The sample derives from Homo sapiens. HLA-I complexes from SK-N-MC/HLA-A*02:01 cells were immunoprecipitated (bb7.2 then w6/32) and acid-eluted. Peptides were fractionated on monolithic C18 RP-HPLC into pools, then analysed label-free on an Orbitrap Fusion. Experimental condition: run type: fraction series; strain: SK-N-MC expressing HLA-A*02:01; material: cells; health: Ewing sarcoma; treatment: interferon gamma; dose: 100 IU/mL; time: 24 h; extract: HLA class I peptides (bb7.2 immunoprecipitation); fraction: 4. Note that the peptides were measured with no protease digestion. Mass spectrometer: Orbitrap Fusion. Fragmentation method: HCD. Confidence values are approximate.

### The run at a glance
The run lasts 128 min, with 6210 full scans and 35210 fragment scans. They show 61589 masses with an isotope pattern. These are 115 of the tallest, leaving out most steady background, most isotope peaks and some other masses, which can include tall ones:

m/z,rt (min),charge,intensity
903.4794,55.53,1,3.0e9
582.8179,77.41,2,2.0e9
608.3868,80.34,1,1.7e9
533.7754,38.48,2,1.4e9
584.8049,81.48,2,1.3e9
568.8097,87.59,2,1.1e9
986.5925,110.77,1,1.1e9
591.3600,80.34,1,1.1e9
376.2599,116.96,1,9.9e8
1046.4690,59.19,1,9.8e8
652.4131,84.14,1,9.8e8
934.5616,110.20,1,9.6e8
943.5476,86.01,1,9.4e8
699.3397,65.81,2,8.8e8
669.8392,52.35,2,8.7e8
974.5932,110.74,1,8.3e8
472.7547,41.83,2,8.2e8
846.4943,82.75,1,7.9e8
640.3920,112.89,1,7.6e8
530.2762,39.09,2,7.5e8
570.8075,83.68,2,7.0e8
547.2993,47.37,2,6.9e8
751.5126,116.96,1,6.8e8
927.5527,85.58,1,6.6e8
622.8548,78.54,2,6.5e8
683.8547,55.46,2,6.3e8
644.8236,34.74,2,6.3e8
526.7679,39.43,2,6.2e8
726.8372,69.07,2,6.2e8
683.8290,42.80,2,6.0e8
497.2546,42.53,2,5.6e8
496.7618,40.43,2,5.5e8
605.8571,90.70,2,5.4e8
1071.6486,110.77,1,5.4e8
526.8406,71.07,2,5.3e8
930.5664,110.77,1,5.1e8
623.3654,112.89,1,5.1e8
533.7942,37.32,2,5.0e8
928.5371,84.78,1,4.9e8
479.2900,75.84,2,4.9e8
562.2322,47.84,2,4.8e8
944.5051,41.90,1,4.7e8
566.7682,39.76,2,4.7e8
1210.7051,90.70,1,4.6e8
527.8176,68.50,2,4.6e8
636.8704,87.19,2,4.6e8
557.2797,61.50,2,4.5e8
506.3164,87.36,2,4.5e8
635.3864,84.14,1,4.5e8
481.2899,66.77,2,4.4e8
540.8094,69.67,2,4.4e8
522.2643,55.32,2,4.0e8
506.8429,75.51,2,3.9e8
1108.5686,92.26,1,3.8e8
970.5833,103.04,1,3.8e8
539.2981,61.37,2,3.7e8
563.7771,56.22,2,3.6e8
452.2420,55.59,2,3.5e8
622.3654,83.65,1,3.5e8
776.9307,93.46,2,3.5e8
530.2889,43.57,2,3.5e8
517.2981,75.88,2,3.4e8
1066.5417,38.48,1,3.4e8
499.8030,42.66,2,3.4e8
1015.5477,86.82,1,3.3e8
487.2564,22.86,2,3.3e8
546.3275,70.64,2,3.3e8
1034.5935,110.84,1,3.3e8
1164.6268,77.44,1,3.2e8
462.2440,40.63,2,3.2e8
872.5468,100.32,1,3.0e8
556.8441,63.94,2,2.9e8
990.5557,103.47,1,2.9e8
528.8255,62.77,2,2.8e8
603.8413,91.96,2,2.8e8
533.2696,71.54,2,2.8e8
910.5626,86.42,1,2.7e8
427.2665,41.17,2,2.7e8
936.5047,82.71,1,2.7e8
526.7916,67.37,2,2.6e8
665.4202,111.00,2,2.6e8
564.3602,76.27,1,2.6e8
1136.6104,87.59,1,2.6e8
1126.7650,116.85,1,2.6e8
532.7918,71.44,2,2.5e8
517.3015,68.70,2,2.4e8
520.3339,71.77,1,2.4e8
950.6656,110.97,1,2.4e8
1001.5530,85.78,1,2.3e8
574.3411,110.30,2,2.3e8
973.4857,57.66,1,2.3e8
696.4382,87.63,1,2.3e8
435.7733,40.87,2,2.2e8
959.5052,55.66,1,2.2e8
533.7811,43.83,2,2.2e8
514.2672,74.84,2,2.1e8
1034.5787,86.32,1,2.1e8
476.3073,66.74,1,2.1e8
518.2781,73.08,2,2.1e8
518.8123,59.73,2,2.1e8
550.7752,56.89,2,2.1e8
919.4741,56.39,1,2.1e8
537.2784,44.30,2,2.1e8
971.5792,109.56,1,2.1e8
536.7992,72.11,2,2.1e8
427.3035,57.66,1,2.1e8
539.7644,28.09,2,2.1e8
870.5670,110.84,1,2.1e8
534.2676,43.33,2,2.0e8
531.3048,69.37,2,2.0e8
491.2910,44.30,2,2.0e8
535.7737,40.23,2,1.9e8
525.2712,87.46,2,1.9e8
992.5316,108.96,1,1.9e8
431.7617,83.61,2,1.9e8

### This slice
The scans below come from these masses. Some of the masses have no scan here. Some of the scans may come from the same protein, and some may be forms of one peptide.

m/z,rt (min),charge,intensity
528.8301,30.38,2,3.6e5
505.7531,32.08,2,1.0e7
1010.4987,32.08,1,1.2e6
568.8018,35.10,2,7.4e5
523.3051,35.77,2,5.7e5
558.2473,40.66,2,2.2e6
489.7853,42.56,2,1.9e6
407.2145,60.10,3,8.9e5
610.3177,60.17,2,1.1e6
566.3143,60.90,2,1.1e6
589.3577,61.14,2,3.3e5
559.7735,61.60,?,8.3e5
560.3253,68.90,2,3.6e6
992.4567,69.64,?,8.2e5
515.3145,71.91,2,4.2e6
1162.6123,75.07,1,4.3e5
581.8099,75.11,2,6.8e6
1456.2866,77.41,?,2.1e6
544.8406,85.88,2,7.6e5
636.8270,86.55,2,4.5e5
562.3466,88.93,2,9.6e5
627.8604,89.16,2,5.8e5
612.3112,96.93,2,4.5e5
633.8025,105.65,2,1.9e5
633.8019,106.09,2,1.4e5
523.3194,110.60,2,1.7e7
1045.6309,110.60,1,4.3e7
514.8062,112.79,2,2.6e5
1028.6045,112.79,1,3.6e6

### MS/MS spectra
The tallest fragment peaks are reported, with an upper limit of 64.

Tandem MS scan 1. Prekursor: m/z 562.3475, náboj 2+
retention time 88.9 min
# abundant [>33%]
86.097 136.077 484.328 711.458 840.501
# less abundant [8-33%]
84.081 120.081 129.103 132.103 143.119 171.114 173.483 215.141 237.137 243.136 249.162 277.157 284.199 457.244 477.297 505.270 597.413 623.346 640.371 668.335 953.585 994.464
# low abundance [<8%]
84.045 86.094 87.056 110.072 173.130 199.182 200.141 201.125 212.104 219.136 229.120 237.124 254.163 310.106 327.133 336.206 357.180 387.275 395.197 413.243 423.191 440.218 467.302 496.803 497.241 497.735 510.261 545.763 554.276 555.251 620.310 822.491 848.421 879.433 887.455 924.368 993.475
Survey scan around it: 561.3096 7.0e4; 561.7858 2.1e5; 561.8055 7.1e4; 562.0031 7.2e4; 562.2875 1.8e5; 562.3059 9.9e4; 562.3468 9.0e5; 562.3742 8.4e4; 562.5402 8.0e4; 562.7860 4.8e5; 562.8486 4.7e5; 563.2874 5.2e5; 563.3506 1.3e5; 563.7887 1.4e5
Fragment ions: 84.045 (imm E-H2O), 86.097 (imm L/I), 87.056 (imm N), 132.103 (y1), 143.119 (a2), 171.114 (b2), 215.141 (LE-CO internal), 243.136 (LE internal), 254.163 (PR internal), 284.199 (b3), 357.180 (LEN internal), 387.275 (y3), 413.243 (b4), 467.302 (y4-NH3), 477.297 (y8^2+), 484.328 (y4), 496.803 (b9^2+), 510.261 (b5-NH3), 597.413 (y5), 623.346 (b6-NH3), 640.371 (b6), 711.458 (y6), 822.491 (y7-H2O), 840.501 (y7), 953.585 (y8)
Candidate peptides:
1. GLLENIPRVL [99%]
From: Trifunctional purine biosynthetic protein adenosine-3 (GART, P22102)
Probable second peptide in the scan: YLLDYPNNL (2+), giving 277.157 (b2), 457.244 (y4), 505.270 (b4), 620.310 (y5), 668.335 (b5), 848.421 (y7), 879.433 (b7), 993.475 (b8)

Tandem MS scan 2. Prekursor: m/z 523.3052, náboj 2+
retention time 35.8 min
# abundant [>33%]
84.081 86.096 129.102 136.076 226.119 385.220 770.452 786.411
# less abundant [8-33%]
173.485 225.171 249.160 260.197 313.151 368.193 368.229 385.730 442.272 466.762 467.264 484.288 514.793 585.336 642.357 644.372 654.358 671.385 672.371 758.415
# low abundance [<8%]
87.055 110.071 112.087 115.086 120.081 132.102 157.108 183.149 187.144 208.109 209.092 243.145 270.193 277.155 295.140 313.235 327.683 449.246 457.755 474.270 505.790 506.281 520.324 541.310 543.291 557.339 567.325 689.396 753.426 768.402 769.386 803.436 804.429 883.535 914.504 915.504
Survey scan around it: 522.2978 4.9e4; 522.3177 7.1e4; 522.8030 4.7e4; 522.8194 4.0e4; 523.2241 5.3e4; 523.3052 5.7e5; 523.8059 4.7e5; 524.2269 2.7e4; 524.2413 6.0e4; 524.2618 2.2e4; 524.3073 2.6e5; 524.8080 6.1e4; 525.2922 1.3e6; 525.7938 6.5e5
Fragment ions: 84.081 (imm K-NH3), 86.096 (imm L/I), 87.055 (imm N), 112.087 (imm R-NH3), 132.102 (y1), 260.197 (y2), 270.193 (b2), 327.683 (b6-H2O^2+), 368.193 (b3-NH3), 385.220 (b3), 449.246 (b8-NH3^2+), 457.755 (b8^2+), 467.264 (b4-NH3), 484.288 (b4), 514.793 (parent-NH3^2+), 557.339 (a5), 567.325 (b5-H2O), 585.336 (b5), 644.372 (a6), 654.358 (b6-H2O), 672.371 (b6), 758.415 (a7), 768.402 (b7-H2O), 769.386 (b7-NH3), 786.411 (b7), 914.504 (b8), 915.504 (b8 iso1)
Candidate peptides:
1. RLDVTSNKL [99%]
From: Leucine-rich repeat and fibronectin type-III domain-containing protein 5 (LRFN5, Q96NI6)

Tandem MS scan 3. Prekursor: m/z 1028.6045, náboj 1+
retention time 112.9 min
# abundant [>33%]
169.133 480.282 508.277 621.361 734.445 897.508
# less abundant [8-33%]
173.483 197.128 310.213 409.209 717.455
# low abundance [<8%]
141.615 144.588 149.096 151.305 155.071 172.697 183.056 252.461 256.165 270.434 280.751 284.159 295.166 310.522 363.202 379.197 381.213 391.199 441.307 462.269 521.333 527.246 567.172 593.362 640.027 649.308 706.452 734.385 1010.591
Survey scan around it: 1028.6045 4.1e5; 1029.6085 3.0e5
Fragment ions: 197.128 (a2), 284.159 (a3), 295.166 (y2), 310.213 (PVL internal), 381.213 (a4), 391.199 (b4-H2O), 409.209 (b4), 480.282 (a5), 508.277 (b5), 521.333 (y4), 593.362 (a6), 621.361 (b6), 706.452 (a7), 717.455 (y6), 734.445 (b7), 897.508 (b8), 1010.591 (parent-H2O)
Candidate peptides:
1. [Gln->pyro-Glu]-QLSPVLLYL [99%]
From: Testis-expressed protein 10 (TEX10, Q9NXF1)

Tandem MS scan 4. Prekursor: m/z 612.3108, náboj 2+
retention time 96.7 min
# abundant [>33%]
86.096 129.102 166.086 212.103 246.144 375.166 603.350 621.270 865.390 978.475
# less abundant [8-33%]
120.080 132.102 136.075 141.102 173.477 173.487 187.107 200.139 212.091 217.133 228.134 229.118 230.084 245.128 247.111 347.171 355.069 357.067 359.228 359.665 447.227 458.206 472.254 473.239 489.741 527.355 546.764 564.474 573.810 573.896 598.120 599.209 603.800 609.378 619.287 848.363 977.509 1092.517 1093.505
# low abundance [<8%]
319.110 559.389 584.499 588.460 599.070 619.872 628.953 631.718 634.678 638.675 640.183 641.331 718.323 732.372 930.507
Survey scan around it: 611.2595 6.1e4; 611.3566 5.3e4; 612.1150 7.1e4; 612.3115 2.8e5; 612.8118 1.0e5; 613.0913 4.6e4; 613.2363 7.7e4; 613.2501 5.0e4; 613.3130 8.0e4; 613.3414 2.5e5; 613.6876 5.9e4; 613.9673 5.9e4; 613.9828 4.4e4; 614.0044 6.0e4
Fragment ions: 86.096 (imm L/I), 120.080 (imm F), 132.102 (y1), 136.075 (imm Y), 212.103 (PN internal), 217.133 (PF-CO internal), 228.134 (y2-H2O), 229.118 (y2-NH3), 245.128 (PF internal), 246.144 (y2), 247.111 (b2), 359.228 (y3), 375.166 (PNY internal), 458.206 (b4), 472.254 (PFIN internal), 603.350 (y5), 603.800 (parent-NH3^2+), 619.287 (PNYPF internal), 621.270 (b5), 718.323 (b6), 732.372 (PNYPFI internal), 848.363 (b7-NH3), 865.390 (b7), 977.509 (y8), 978.475 (b8), 1092.517 (b9)
Candidate peptides:
1. VM[Oxidation]PNYPFINI [99%]
From: ETS translocation variant 3 (ETV3, P41162)

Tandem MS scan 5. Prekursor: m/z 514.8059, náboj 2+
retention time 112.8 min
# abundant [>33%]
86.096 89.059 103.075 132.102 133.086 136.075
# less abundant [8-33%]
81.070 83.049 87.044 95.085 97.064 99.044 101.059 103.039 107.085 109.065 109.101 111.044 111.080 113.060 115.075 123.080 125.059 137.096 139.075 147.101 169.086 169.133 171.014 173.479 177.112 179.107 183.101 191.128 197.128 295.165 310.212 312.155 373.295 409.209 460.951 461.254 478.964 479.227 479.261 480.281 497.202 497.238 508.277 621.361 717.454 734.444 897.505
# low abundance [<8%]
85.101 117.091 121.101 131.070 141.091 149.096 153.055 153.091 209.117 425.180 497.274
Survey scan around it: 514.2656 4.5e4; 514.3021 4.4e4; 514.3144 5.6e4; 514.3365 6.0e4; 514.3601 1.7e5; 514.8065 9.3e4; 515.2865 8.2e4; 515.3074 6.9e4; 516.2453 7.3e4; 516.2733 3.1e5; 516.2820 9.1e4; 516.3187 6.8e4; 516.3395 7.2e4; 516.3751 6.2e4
The same neutral mass as scan 3, in a different charge state and at about the same time. Recurring here: that scan's b4, b5, b6, b7, b8, y2 and y6.
Fragment ions: 86.096 (imm L/I), 132.102 (y1), 136.075 (imm Y), 197.128 (a2), 295.165 (y2), 310.212 (PVL internal), 312.155 (b3), 409.209 (b4), 480.281 (a5), 508.277 (b5), 621.361 (b6), 717.454 (y6), 734.444 (b7), 897.505 (b8)
Candidate peptides:
1. [Gln->pyro-Glu]-QLSPVLLYL [99%]
From: Testis-expressed protein 10 (TEX10, Q9NXF1)

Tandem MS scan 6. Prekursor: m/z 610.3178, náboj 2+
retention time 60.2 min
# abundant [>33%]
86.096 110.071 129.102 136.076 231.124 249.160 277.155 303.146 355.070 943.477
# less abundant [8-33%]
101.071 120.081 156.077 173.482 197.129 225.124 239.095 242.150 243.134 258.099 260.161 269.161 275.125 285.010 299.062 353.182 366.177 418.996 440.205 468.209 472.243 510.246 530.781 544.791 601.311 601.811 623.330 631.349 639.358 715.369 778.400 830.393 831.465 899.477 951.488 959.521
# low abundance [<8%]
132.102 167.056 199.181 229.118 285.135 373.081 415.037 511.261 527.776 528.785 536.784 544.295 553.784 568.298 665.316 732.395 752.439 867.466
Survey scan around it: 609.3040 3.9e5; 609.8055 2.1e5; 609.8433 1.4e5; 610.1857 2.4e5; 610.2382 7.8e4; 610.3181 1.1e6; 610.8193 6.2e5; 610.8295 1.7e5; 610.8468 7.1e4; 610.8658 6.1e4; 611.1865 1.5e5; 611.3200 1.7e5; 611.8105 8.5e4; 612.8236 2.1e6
Fragment ions: 86.096 (imm L/I), 110.071 (imm H), 120.081 (imm F), 136.076 (imm Y), 229.118 (ID internal), 249.160 (a2), 275.125 (HH internal), 277.155 (b2), 285.135 (y2-H2O), 303.146 (y2), 440.205 (y3), 472.243 (y7^2+), 527.776 (b8^2+), 528.785 (y8^2+), 568.298 (y4), 601.311 (parent-H2O^2+), 601.811 (parent-H2O^2+ iso1), 715.369 (y5), 830.393 (y6), 899.477 (b7-H2O), 943.477 (y7)
Candidate peptides:
1. YLIDFKHHF [99%]
From: Testis-expressed protein 10 (TEX10, Q9NXF1)

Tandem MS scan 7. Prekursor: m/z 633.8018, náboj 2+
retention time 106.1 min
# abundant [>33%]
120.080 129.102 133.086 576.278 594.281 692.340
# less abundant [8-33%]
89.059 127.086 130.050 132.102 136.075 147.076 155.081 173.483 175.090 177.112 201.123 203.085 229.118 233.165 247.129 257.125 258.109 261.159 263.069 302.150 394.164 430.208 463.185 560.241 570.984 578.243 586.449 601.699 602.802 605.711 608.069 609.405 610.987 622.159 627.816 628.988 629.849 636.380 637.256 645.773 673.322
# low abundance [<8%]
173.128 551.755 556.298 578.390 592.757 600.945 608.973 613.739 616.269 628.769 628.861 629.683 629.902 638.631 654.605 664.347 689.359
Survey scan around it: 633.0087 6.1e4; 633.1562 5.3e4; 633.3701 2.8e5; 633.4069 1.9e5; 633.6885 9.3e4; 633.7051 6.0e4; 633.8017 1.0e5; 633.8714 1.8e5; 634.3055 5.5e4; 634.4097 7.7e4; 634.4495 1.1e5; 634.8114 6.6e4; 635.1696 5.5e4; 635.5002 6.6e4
Fragment ions: 132.102 (y1), 175.090 (a2), 203.085 (b2), 229.118 (y2-H2O), 247.129 (y2), 394.164 (y3), 463.185 (SLM[Oxidation]D internal), 560.241 (b5), 594.281 (y5), 673.322 (b6), 689.359 (y6-H2O)
Candidate peptides:
1. AMLDEISLM[Oxidation]DL [99%]
From: Endoplasmic reticulum membrane sensor NFE2L1 (NFE2L1, Q14494)

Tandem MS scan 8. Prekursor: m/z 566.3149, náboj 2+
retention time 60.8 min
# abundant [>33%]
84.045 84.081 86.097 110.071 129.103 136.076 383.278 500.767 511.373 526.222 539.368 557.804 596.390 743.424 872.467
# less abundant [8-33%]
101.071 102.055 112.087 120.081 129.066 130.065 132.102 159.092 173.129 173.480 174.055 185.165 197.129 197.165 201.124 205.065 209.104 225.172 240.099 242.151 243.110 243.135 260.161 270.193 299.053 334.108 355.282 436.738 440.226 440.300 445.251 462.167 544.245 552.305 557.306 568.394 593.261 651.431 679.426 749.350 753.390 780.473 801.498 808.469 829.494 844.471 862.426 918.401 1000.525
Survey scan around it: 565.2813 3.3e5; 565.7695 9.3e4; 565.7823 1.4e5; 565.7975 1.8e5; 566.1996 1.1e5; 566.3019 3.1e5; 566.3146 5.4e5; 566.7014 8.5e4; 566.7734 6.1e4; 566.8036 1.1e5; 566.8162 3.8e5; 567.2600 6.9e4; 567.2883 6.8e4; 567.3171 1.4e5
Fragment ions: 84.045 (imm E-H2O), 86.097 (imm L/I), 101.071 (imm Q), 102.055 (imm E), 112.087 (imm R-NH3), 132.102 (y1), 205.065 (GM[Oxidation] internal), 242.151 (y2-H2O), 243.135 (y2-NH3), 260.161 (y2), 270.193 (b2), 334.108 (GM[Oxidation]E internal), 355.282 (a3), 383.278 (b3), 436.738 (b8^2+), 440.300 (b4), 462.167 (GM[Oxidation]EQ internal), 500.767 (b9^2+), 511.373 (a5), 539.368 (b5), 557.306 (parent-H2O^2+), 557.804 (parent-NH3^2+), 568.394 (a6), 593.261 (y5), 596.390 (b6), 679.426 (b7-CH4SO), 743.424 (b7), 749.350 (y7), 808.469 (b8-CH4SO), 844.471 (a8), 872.467 (b8), 1000.525 (b9)
Candidate peptides:
1. RLLGVGM[Oxidation]EQL [99%]
From: H(+)/Cl(-) exchange transporter 5 (CLCN5, P51795)

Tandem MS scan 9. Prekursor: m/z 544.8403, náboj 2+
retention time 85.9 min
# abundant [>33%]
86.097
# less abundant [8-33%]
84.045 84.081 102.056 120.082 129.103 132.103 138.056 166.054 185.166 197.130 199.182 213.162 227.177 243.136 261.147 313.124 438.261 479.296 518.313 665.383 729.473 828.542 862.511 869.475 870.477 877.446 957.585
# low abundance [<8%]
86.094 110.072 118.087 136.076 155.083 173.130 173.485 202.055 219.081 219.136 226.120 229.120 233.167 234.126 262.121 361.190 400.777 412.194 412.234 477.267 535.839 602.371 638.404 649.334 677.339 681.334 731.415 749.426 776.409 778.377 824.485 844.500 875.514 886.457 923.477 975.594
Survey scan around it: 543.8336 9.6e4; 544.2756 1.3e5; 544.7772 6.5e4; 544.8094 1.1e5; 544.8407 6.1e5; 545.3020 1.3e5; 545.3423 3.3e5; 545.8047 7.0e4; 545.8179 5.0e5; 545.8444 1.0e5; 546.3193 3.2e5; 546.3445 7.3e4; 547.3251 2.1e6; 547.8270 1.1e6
Fragment ions: 84.045 (imm E-H2O), 84.081 (imm K-NH3), 86.097 (imm L/I), 102.056 (imm E), 120.082 (imm F), 132.103 (y1), 199.182 (a2), 227.177 (b2), 229.120 (VE internal), 234.126 (NF-CO internal), 243.136 (y2-H2O), 261.147 (y2), 262.121 (NF internal), 361.190 (NFV internal), 479.296 (b8^2+), 535.839 (parent-H2O^2+), 729.473 (b6), 731.415 (y6-H2O), 749.426 (y6), 828.542 (b7), 844.500 (y7-H2O), 862.511 (y7), 957.585 (b8), 975.594 (y8)
Candidate peptides:
1. ILLKNFVEL [99%]
From: Testis-expressed protein 10 (TEX10, Q9NXF1)

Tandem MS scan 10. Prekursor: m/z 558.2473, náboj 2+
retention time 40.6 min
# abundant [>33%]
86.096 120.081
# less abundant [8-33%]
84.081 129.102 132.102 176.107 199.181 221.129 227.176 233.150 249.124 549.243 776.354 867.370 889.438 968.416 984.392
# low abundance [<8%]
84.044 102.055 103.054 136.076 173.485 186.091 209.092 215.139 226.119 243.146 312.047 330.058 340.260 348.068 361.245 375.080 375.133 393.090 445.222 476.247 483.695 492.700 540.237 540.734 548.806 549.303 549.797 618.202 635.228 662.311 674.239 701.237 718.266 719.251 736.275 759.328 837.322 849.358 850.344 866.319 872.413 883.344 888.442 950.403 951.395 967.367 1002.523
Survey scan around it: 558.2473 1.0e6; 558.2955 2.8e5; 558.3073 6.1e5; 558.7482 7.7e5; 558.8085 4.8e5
Fragment ions: nothing assigned
Candidate peptides: unidentified

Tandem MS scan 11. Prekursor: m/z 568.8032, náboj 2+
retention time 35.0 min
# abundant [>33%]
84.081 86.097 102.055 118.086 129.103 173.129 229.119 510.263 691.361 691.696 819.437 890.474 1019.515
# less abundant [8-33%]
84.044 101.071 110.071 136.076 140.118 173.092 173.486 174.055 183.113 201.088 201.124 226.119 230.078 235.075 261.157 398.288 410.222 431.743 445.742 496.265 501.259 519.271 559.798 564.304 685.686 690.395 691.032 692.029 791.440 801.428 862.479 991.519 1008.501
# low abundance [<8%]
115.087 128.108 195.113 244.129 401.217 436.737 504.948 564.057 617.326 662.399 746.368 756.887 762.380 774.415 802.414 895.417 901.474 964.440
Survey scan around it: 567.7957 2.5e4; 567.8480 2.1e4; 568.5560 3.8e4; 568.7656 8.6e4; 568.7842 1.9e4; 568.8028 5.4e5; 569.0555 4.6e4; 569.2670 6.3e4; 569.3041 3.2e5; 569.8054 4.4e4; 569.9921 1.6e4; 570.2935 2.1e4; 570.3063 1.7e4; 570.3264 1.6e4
Fragment ions: 84.044 (imm E-H2O), 84.081 (imm K-NH3), 86.097 (imm L/I), 102.055 (imm E), 118.086 (y1), 136.076 (imm Y), 229.119 (y2-H2O), 398.288 (b3), 401.217 (b6-H2O^2+), 410.222 (b6^2+), 436.737 (b7-H2O^2+), 445.742 (b7^2+), 501.259 (b8-H2O^2+), 510.263 (b8^2+), 559.798 (parent-H2O^2+), 662.399 (a5), 690.395 (b5), 791.440 (a6), 801.428 (b6-H2O), 802.414 (b6-NH3), 819.437 (b6), 862.479 (a7), 890.474 (b7), 895.417 (y7), 991.519 (a8), 1008.501 (y8), 1019.515 (b8)
Candidate peptides:
1. KLRYEEAEV [99%]
From: Ubiquitin carboxyl-terminal hydrolase 8 (USP8, P40818)

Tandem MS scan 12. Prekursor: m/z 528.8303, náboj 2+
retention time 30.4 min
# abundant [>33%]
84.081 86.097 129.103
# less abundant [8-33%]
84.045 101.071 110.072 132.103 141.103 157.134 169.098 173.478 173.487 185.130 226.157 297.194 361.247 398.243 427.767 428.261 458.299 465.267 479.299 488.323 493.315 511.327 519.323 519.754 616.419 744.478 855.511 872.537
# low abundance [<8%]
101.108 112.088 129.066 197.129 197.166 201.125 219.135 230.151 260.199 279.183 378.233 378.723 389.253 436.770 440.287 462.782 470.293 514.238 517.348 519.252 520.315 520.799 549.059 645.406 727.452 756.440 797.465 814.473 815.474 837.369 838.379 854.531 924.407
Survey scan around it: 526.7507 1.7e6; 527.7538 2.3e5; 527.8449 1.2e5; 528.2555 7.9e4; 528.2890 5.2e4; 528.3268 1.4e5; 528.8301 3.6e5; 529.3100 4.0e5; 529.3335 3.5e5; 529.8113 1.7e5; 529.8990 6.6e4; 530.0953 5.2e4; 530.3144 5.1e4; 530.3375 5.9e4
Fragment ions: 84.045 (imm Q-NH3), 84.081 (imm K-NH3), 86.097 (imm L/I), 101.071 (imm Q), 101.108 (imm K), 112.088 (imm R-NH3), 157.134 (a2), 185.130 (b2), 427.767 (y7-H2O^2+), 428.261 (y7-NH3^2+), 436.770 (y7^2+), 470.293 (b8^2+), 488.323 (y4), 493.315 (y8^2+), 520.315 (parent-NH3^2+), 616.419 (y5), 727.452 (y6-NH3), 744.478 (y6), 854.531 (y7-H2O), 855.511 (y7-NH3), 872.537 (y7)
Candidate peptides:
1. ALQQKTLRV [99%]
From: Protein WWC2 (WWC2, Q6AWC2)

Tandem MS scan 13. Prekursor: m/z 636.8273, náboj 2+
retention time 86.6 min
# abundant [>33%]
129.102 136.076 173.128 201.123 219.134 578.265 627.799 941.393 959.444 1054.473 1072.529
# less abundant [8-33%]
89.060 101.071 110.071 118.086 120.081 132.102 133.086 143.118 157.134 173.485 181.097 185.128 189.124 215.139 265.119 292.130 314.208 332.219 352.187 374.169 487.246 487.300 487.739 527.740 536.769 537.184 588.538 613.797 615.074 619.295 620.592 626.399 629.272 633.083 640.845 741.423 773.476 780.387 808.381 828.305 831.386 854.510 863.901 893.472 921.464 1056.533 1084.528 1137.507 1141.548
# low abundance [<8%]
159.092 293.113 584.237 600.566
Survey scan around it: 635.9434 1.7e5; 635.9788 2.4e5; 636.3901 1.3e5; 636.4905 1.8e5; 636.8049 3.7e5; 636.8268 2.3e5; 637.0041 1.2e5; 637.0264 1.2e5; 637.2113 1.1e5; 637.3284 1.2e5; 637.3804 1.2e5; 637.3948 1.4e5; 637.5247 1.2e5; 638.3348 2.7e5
Fragment ions: nothing assigned
Candidate peptides: none found

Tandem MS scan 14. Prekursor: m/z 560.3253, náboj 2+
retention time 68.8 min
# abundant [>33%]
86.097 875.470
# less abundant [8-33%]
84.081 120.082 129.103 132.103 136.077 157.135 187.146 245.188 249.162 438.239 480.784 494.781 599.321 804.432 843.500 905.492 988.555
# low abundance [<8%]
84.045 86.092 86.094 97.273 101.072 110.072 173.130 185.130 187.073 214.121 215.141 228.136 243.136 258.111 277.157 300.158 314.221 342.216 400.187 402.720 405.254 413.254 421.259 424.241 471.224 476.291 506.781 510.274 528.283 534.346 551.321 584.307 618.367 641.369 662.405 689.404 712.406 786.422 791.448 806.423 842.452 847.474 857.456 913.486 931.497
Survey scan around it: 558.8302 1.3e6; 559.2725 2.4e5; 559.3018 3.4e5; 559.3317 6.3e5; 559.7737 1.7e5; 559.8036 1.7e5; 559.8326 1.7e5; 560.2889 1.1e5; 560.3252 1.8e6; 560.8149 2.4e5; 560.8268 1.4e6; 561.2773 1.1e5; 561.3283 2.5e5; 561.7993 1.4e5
Fragment ions: 84.081 (imm K-NH3), 86.097 (imm L/I), 132.103 (y1), 136.077 (imm Y), 157.135 (AL-CO internal), 185.130 (AL internal), 187.073 (AD internal), 214.121 (GGV internal), 228.136 (GVA internal), 245.188 (y2), 249.162 (a2), 258.111 (ADA internal), 277.157 (b2), 300.158 (DAL internal), 342.216 (KGGV internal), 402.720 (b8^2+), 405.254 (b3), 438.239 (b9^2+), 494.781 (b10^2+), 551.321 (parent-H2O^2+), 618.367 (b6), 689.404 (b7), 786.422 (b8-H2O), 804.432 (b8), 843.500 (y9), 847.474 (a9), 857.456 (b9-H2O), 875.470 (b9), 988.555 (b10)
Candidate peptides:
1. YLKGGVADALL [99%]
From: Cytochrome c oxidase subunit 7A2, mitochondrial (COX7A2, P14406)

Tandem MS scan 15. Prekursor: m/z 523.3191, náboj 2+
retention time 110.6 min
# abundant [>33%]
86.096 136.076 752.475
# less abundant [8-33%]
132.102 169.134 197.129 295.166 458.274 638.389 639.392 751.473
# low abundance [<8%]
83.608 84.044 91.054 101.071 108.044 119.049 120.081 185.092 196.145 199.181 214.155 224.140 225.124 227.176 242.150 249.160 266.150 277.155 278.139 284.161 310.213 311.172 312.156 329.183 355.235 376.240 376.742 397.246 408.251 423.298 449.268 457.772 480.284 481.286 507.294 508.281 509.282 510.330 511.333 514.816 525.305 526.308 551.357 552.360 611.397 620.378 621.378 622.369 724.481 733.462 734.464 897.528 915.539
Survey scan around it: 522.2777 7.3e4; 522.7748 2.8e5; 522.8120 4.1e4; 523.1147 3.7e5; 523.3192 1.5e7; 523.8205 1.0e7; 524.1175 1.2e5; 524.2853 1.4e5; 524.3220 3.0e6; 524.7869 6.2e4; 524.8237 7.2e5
Compared with scan 5, this peptide measures about 17.03 Da heavier. The peaks in common include that scan's y1 and y2. Shifted by that mass: scan 5's b3 to 329.183, b5 to 525.305, b6 to 638.389, b7 to 751.473.
Fragment ions: 84.044 (imm Q-NH3), 86.096 (imm L/I), 101.071 (a1), 132.102 (y1), 136.076 (imm Y), 169.134 (PV-CO internal), 185.092 (SP internal), 197.129 (PV internal), 199.181 (LL-CO internal), 214.155 (a2), 224.140 (b2-H2O), 225.124 (b2-NH3), 227.176 (LL internal), 242.150 (b2), 266.150 (SPV-H2O internal), 277.155 (y2-H2O), 284.161 (SPV internal), 295.166 (y2), 310.213 (PVL internal), 311.172 (b3-H2O), 312.156 (b3-NH3), 329.183 (b3), 397.246 (LSPV internal), 408.251 (y3), 423.298 (PVLL internal), 507.294 (b5-H2O), 508.281 (b5-NH3), 525.305 (b5), 620.378 (b6-H2O), 638.389 (b6), 733.462 (b7-H2O), 751.473 (b7)
Candidate peptides:
1. QLSPVLLYL [99%]
From: Testis-expressed protein 10 (TEX10, Q9NXF1)

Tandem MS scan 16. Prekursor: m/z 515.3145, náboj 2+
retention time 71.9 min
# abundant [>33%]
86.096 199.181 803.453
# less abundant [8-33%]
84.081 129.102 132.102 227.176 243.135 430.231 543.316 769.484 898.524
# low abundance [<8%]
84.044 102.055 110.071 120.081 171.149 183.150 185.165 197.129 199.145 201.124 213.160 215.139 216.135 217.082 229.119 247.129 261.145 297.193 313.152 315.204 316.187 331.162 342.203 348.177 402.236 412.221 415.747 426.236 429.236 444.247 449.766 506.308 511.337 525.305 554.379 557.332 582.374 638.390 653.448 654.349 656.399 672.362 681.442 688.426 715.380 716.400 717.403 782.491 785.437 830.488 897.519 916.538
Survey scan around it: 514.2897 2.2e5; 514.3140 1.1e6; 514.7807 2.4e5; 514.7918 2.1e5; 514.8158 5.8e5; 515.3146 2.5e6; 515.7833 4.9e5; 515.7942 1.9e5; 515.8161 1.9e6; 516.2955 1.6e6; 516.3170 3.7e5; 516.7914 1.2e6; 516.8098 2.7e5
Fragment ions: 84.044 (imm E-H2O), 84.081 (imm K-NH3), 86.096 (imm L/I), 102.055 (imm E), 132.102 (y1), 185.165 (VI-CO internal), 199.181 (a2), 201.124 (LD-CO internal), 213.160 (VI internal), 216.135 (SK internal), 227.176 (b2), 229.119 (LD internal), 243.135 (y2-H2O), 261.145 (y2), 297.193 (SKV-H2O internal), 313.152 (DSK-H2O internal), 315.204 (SKV internal), 331.162 (DSK internal), 342.203 (b3), 429.236 (b4), 430.231 (DSKV internal), 444.247 (LDSK internal), 449.766 (b8^2+), 506.308 (parent-H2O^2+), 557.332 (b5), 638.390 (b6-H2O), 656.399 (b6), 688.426 (y6), 769.484 (b7), 785.437 (y7-H2O), 803.453 (y7), 898.524 (b8), 916.538 (y8)
Candidate peptides:
1. LLDSKVIEI [99%]
From: Rho GTPase-activating protein 7 (DLC1, Q96QB1)

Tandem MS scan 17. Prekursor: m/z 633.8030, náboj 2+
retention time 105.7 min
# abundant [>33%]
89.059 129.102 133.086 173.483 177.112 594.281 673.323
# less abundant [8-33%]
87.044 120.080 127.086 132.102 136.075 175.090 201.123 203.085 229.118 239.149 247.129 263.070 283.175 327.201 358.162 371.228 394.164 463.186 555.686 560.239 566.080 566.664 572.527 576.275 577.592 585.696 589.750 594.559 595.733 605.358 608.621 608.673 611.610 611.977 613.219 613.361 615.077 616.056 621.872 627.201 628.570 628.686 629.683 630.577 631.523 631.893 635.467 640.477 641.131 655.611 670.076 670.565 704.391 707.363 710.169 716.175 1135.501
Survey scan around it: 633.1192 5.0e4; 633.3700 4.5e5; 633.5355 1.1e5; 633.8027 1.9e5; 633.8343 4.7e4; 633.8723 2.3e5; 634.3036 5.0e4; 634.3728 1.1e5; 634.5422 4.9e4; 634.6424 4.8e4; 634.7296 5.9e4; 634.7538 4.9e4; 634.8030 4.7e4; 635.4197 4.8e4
The same precursor as scan 7 and at about the same time. Shared peaks include scan 7's b2, b5, b6, y1, y2, y3 and y5.
Fragment ions: 132.102 (y1), 175.090 (a2), 203.085 (b2), 229.118 (y2-H2O), 247.129 (y2), 358.162 (LDE internal), 394.164 (y3), 463.186 (SLM[Oxidation]D internal), 560.239 (b5), 576.275 (y5-H2O), 594.281 (y5), 673.323 (b6), 707.363 (y6), 1135.501 (b10)
Candidate peptides:
1. AMLDEISLM[Oxidation]DL [99%]
From: Endoplasmic reticulum membrane sensor NFE2L1 (NFE2L1, Q14494)

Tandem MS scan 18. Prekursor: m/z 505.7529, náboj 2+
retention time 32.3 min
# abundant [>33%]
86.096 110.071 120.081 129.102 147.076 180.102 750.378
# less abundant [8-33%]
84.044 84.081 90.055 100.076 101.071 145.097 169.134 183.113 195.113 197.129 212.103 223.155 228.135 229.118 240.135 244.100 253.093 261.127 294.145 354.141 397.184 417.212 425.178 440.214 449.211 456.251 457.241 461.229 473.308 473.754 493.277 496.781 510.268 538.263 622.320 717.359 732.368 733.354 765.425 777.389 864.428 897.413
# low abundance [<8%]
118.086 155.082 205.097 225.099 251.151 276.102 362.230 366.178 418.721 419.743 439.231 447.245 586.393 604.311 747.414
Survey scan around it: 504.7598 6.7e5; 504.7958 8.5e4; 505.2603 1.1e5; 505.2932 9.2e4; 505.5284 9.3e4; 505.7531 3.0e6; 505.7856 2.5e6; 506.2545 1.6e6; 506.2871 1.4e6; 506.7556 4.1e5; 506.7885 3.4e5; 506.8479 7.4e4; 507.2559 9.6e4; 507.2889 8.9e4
Fragment ions: 84.044 (imm E-H2O), 84.081 (imm K-NH3), 86.096 (imm L/I), 90.055 (y1), 101.071 (imm Q), 120.081 (imm F), 147.076 (y2), 197.129 (b2-CH4SO), 261.127 (b2), 294.145 (y3), 417.212 (y8-CH4SO^2+), 449.211 (y8^2+), 457.241 (QEKA internal), 461.229 (b8^2+), 473.754 (parent-CH4SO^2+), 493.277 (y5), 604.311 (y6-H2O), 622.320 (y6), 717.359 (b6), 732.368 (y7-H2O), 733.354 (y7-NH3), 750.378 (y7), 864.428 (b7), 897.413 (y8)
Candidate peptides:
1. IM[Oxidation]QEKAFGA [99%]
From: Trifunctional purine biosynthetic protein adenosine-3 (GART, P22102)
Probable second peptide in the scan: ATDHIKVQV (2+), giving 118.086 (y1), 425.178 (b4), 473.308 (y4), 538.263 (b5), 586.393 (y5), 765.425 (b7)

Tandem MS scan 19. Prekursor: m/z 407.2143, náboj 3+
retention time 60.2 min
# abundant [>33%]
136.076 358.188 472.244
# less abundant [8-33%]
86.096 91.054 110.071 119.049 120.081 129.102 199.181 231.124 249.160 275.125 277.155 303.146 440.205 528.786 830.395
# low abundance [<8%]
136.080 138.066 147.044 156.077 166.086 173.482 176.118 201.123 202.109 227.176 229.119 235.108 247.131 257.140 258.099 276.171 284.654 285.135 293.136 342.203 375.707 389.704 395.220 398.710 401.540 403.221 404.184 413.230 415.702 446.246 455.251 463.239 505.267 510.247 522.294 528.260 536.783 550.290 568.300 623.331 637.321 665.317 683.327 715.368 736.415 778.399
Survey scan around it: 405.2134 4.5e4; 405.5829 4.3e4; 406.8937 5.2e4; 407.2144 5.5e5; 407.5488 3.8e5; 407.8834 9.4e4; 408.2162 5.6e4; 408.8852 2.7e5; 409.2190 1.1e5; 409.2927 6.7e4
The same neutral mass as scan 6, at another charge and at about the same time. Recurring here: that scan's b2, y2, y3, y4, y5, y6, y7^2+ and y8^2+.
Fragment ions: 86.096 (imm L/I), 110.071 (imm H), 120.081 (imm F), 136.076 (imm Y), 166.086 (y1), 199.181 (LI-CO internal), 201.123 (ID-CO internal), 227.176 (LI internal), 229.119 (ID internal), 247.131 (HH-CO internal), 249.160 (a2), 275.125 (HH internal), 276.171 (FK internal), 277.155 (b2), 284.654 (y4^2+), 285.135 (y2-H2O), 303.146 (y2), 342.203 (LID internal), 358.188 (y5^2+), 401.540 (parent-NH3^3+), 403.221 (KHH internal), 413.230 (FKH internal), 415.702 (y6^2+), 440.205 (y3), 463.239 (y7-H2O^2+), 472.244 (y7^2+), 505.267 (b4), 528.260 (DFKH internal), 528.786 (y8^2+), 550.290 (y4-H2O), 568.300 (y4), 715.368 (y5), 830.395 (y6)
Candidate peptides:
1. YLIDFKHHF [99%]
From: Testis-expressed protein 10 (TEX10, Q9NXF1)

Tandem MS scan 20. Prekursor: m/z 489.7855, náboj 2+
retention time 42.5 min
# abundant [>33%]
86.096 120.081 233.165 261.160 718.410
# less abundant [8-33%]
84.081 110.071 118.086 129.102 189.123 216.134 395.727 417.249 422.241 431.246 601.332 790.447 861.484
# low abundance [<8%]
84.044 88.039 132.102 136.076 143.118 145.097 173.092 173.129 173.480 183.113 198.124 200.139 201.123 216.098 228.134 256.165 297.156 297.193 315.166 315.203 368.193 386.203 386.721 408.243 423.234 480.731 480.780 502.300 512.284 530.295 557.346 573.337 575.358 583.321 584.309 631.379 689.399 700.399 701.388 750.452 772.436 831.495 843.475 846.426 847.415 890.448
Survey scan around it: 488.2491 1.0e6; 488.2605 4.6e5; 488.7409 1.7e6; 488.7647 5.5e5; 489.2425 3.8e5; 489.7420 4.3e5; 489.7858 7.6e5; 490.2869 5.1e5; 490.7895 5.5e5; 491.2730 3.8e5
Fragment ions: 84.081 (imm K-NH3), 86.096 (imm L/I), 118.086 (y1), 120.081 (imm F), 145.097 (TA-CO internal), 173.092 (TA internal), 173.129 (IS-CO internal), 183.113 (IS-H2O internal), 189.123 (y2), 198.124 (SK-H2O internal), 201.123 (IS internal), 216.098 (NT internal), 216.134 (SK internal), 233.165 (a2), 261.160 (b2), 297.156 (VNT-H2O internal), 297.193 (SKV-H2O internal), 315.166 (VNT internal), 315.203 (SKV internal), 386.203 (y4-H2O), 386.721 (b7-H2O^2+), 395.727 (b7^2+), 422.241 (b8-H2O^2+), 431.246 (b8^2+), 480.780 (parent-H2O^2+), 557.346 (b5-H2O), 575.358 (b5), 631.379 (y6), 689.399 (b6), 700.399 (y7-H2O), 701.388 (y7-NH3), 718.410 (y7), 772.436 (b7-H2O), 790.447 (b7), 831.495 (y8), 843.475 (b8-H2O), 861.484 (b8)
Candidate peptides:
1. FISKVNTAV [99%]
From: Cardiolipin synthase (CMP-forming) (CRLS1, Q9UJA2)

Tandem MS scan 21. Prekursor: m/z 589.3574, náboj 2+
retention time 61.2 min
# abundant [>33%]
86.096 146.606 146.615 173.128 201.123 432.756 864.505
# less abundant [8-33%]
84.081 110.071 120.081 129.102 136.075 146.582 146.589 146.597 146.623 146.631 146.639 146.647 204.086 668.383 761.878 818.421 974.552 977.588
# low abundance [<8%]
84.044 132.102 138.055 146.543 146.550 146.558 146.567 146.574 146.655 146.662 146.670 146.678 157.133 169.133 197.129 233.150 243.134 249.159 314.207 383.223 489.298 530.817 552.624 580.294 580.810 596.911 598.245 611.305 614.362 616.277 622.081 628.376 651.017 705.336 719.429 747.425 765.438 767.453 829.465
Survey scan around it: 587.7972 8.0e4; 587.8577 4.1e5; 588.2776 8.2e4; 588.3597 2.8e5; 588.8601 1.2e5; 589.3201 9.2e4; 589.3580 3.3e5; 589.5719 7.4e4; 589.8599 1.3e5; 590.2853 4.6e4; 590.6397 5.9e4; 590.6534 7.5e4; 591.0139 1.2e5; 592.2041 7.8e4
Fragment ions: 86.096 (imm L/I), 110.071 (imm H), 169.133 (PV-CO internal), 173.128 (a2), 197.129 (PV internal), 201.123 (b2), 314.207 (b3), 432.756 (y8^2+), 489.298 (y9^2+), 530.817 (b10^2+), 668.383 (y6), 767.453 (y7), 864.505 (y8), 977.588 (y9)
Candidate peptides:
1. SLLPVLRSGHV [99%]
From: Trifunctional purine biosynthetic protein adenosine-3 (GART, P22102)

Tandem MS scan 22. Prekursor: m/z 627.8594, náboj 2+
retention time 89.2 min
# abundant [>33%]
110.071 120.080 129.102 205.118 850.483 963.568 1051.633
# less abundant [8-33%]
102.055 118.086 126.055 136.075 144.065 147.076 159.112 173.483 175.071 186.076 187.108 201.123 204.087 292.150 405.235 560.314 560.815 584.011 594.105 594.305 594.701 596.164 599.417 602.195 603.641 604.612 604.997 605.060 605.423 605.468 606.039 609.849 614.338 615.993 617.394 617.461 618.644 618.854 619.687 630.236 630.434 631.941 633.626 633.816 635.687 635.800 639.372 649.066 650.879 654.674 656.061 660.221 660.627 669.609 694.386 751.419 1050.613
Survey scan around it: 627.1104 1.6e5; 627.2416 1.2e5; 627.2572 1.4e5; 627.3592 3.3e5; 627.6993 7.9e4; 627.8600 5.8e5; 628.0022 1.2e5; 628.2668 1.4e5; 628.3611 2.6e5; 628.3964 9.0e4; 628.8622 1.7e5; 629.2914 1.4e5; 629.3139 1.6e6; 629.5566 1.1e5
Fragment ions: 118.086 (y1), 120.080 (imm F), 187.108 (y2-H2O), 205.118 (y2), 292.150 (y3), 405.235 (y4), 560.314 (b11-H2O^2+), 618.854 (parent-H2O^2+), 694.386 (b6), 751.419 (b7), 850.483 (b8), 963.568 (b9)
Candidate peptides:
1. KLFGTFGVISSV [99%]
From: La-related protein 6 (LARP6, Q9BRS8)

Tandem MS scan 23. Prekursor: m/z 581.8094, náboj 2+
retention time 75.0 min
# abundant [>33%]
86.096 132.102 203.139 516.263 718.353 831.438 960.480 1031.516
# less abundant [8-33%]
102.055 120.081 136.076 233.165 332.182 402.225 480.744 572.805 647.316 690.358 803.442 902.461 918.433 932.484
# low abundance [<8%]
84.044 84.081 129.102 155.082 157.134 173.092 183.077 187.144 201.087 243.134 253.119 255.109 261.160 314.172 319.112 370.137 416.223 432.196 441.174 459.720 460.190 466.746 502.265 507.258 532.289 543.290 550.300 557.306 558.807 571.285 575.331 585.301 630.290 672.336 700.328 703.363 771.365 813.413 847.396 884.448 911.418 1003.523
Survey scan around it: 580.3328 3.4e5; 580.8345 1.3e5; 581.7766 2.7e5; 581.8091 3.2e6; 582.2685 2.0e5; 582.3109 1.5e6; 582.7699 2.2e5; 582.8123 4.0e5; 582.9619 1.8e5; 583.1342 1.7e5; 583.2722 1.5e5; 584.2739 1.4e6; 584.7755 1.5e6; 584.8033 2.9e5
Fragment ions: 84.044 (imm E-H2O), 86.096 (imm L/I), 102.055 (imm E), 120.081 (imm F), 132.102 (y1), 173.092 (EA-CO internal), 183.077 (EA-H2O internal), 201.087 (EA internal), 203.139 (y2), 233.165 (a2), 243.134 (IE internal), 261.160 (b2), 314.172 (y3-H2O), 332.182 (y3), 416.223 (b7^2+), 480.744 (b8^2+), 507.258 (b9-H2O^2+), 516.263 (b9^2+), 532.289 (b4), 572.805 (parent-H2O^2+), 630.290 (b5-NH3), 647.316 (b5), 690.358 (a6), 718.353 (b6), 803.442 (a7), 831.438 (b7), 884.448 (y8-H2O), 902.461 (y8), 932.484 (a8), 960.480 (b8), 1003.523 (a9), 1031.516 (b9)
Candidate peptides:
1. FLDRDAIEAL [99%]
From: Rho GTPase-activating protein 7 (DLC1, Q96QB1)

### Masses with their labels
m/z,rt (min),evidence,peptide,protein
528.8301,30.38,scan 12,ALQQKTLRV,WWC2
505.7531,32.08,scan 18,IM[Oxidation]QEKAFGA,GART
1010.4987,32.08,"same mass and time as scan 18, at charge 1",IM[Oxidation]QEKAFGA,GART
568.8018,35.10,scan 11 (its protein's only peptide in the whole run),KLRYEEAEV,USP8 (rests on one peptide)
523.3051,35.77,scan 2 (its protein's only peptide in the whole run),RLDVTSNKL,LRFN5 (rests on one peptide)
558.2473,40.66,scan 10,unknown,-
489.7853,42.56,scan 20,FISKVNTAV,CRLS1
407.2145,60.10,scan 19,YLIDFKHHF,TEX10
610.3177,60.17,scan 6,YLIDFKHHF,TEX10
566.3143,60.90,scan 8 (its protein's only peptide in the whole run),RLLGVGM[Oxidation]EQL,CLCN5 (rests on one peptide)
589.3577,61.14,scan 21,SLLPVLRSGHV,GART
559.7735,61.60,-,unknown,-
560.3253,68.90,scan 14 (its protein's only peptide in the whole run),YLKGGVADALL,COX7A2 (rests on one peptide)
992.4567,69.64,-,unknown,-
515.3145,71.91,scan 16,LLDSKVIEI,DLC1
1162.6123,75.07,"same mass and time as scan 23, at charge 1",FLDRDAIEAL,DLC1
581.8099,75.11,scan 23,FLDRDAIEAL,DLC1
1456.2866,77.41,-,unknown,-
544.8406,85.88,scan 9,ILLKNFVEL,TEX10
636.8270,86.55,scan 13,unknown,-
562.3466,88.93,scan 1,GLLENIPRVL,GART
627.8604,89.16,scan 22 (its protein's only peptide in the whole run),KLFGTFGVISSV,LARP6 (rests on one peptide)
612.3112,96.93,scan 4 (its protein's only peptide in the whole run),VM[Oxidation]PNYPFINI,ETV3 (rests on one peptide)
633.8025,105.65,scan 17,AMLDEISLM[Oxidation]DL,NFE2L1
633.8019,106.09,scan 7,AMLDEISLM[Oxidation]DL,NFE2L1
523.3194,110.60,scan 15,QLSPVLLYL,TEX10
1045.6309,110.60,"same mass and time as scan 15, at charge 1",QLSPVLLYL,TEX10
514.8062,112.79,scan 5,[Gln->pyro-Glu]-QLSPVLLYL,TEX10
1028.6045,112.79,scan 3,[Gln->pyro-Glu]-QLSPVLLYL,TEX10

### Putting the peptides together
- Scans 1, 18 and 21: 3 peptides of Trifunctional purine biosynthetic protein adenosine-3 (GART, P22102). These scans cover residues 174-182, 665-675 and 685-694 of its 1010 residues.
- Scans 3, 5, 6, 9, 15 and 19: 3 peptides of Testis-expressed protein 10 (TEX10, Q9NXF1). These scans cover residues 181-189, 387-395 and 712-720 of its 929 residues.
- Scans 16 and 23: 2 peptides of Rho GTPase-activating protein 7 (DLC1, Q96QB1). These scans cover residues 490-499 and 1396-1404 of its 1528 residues.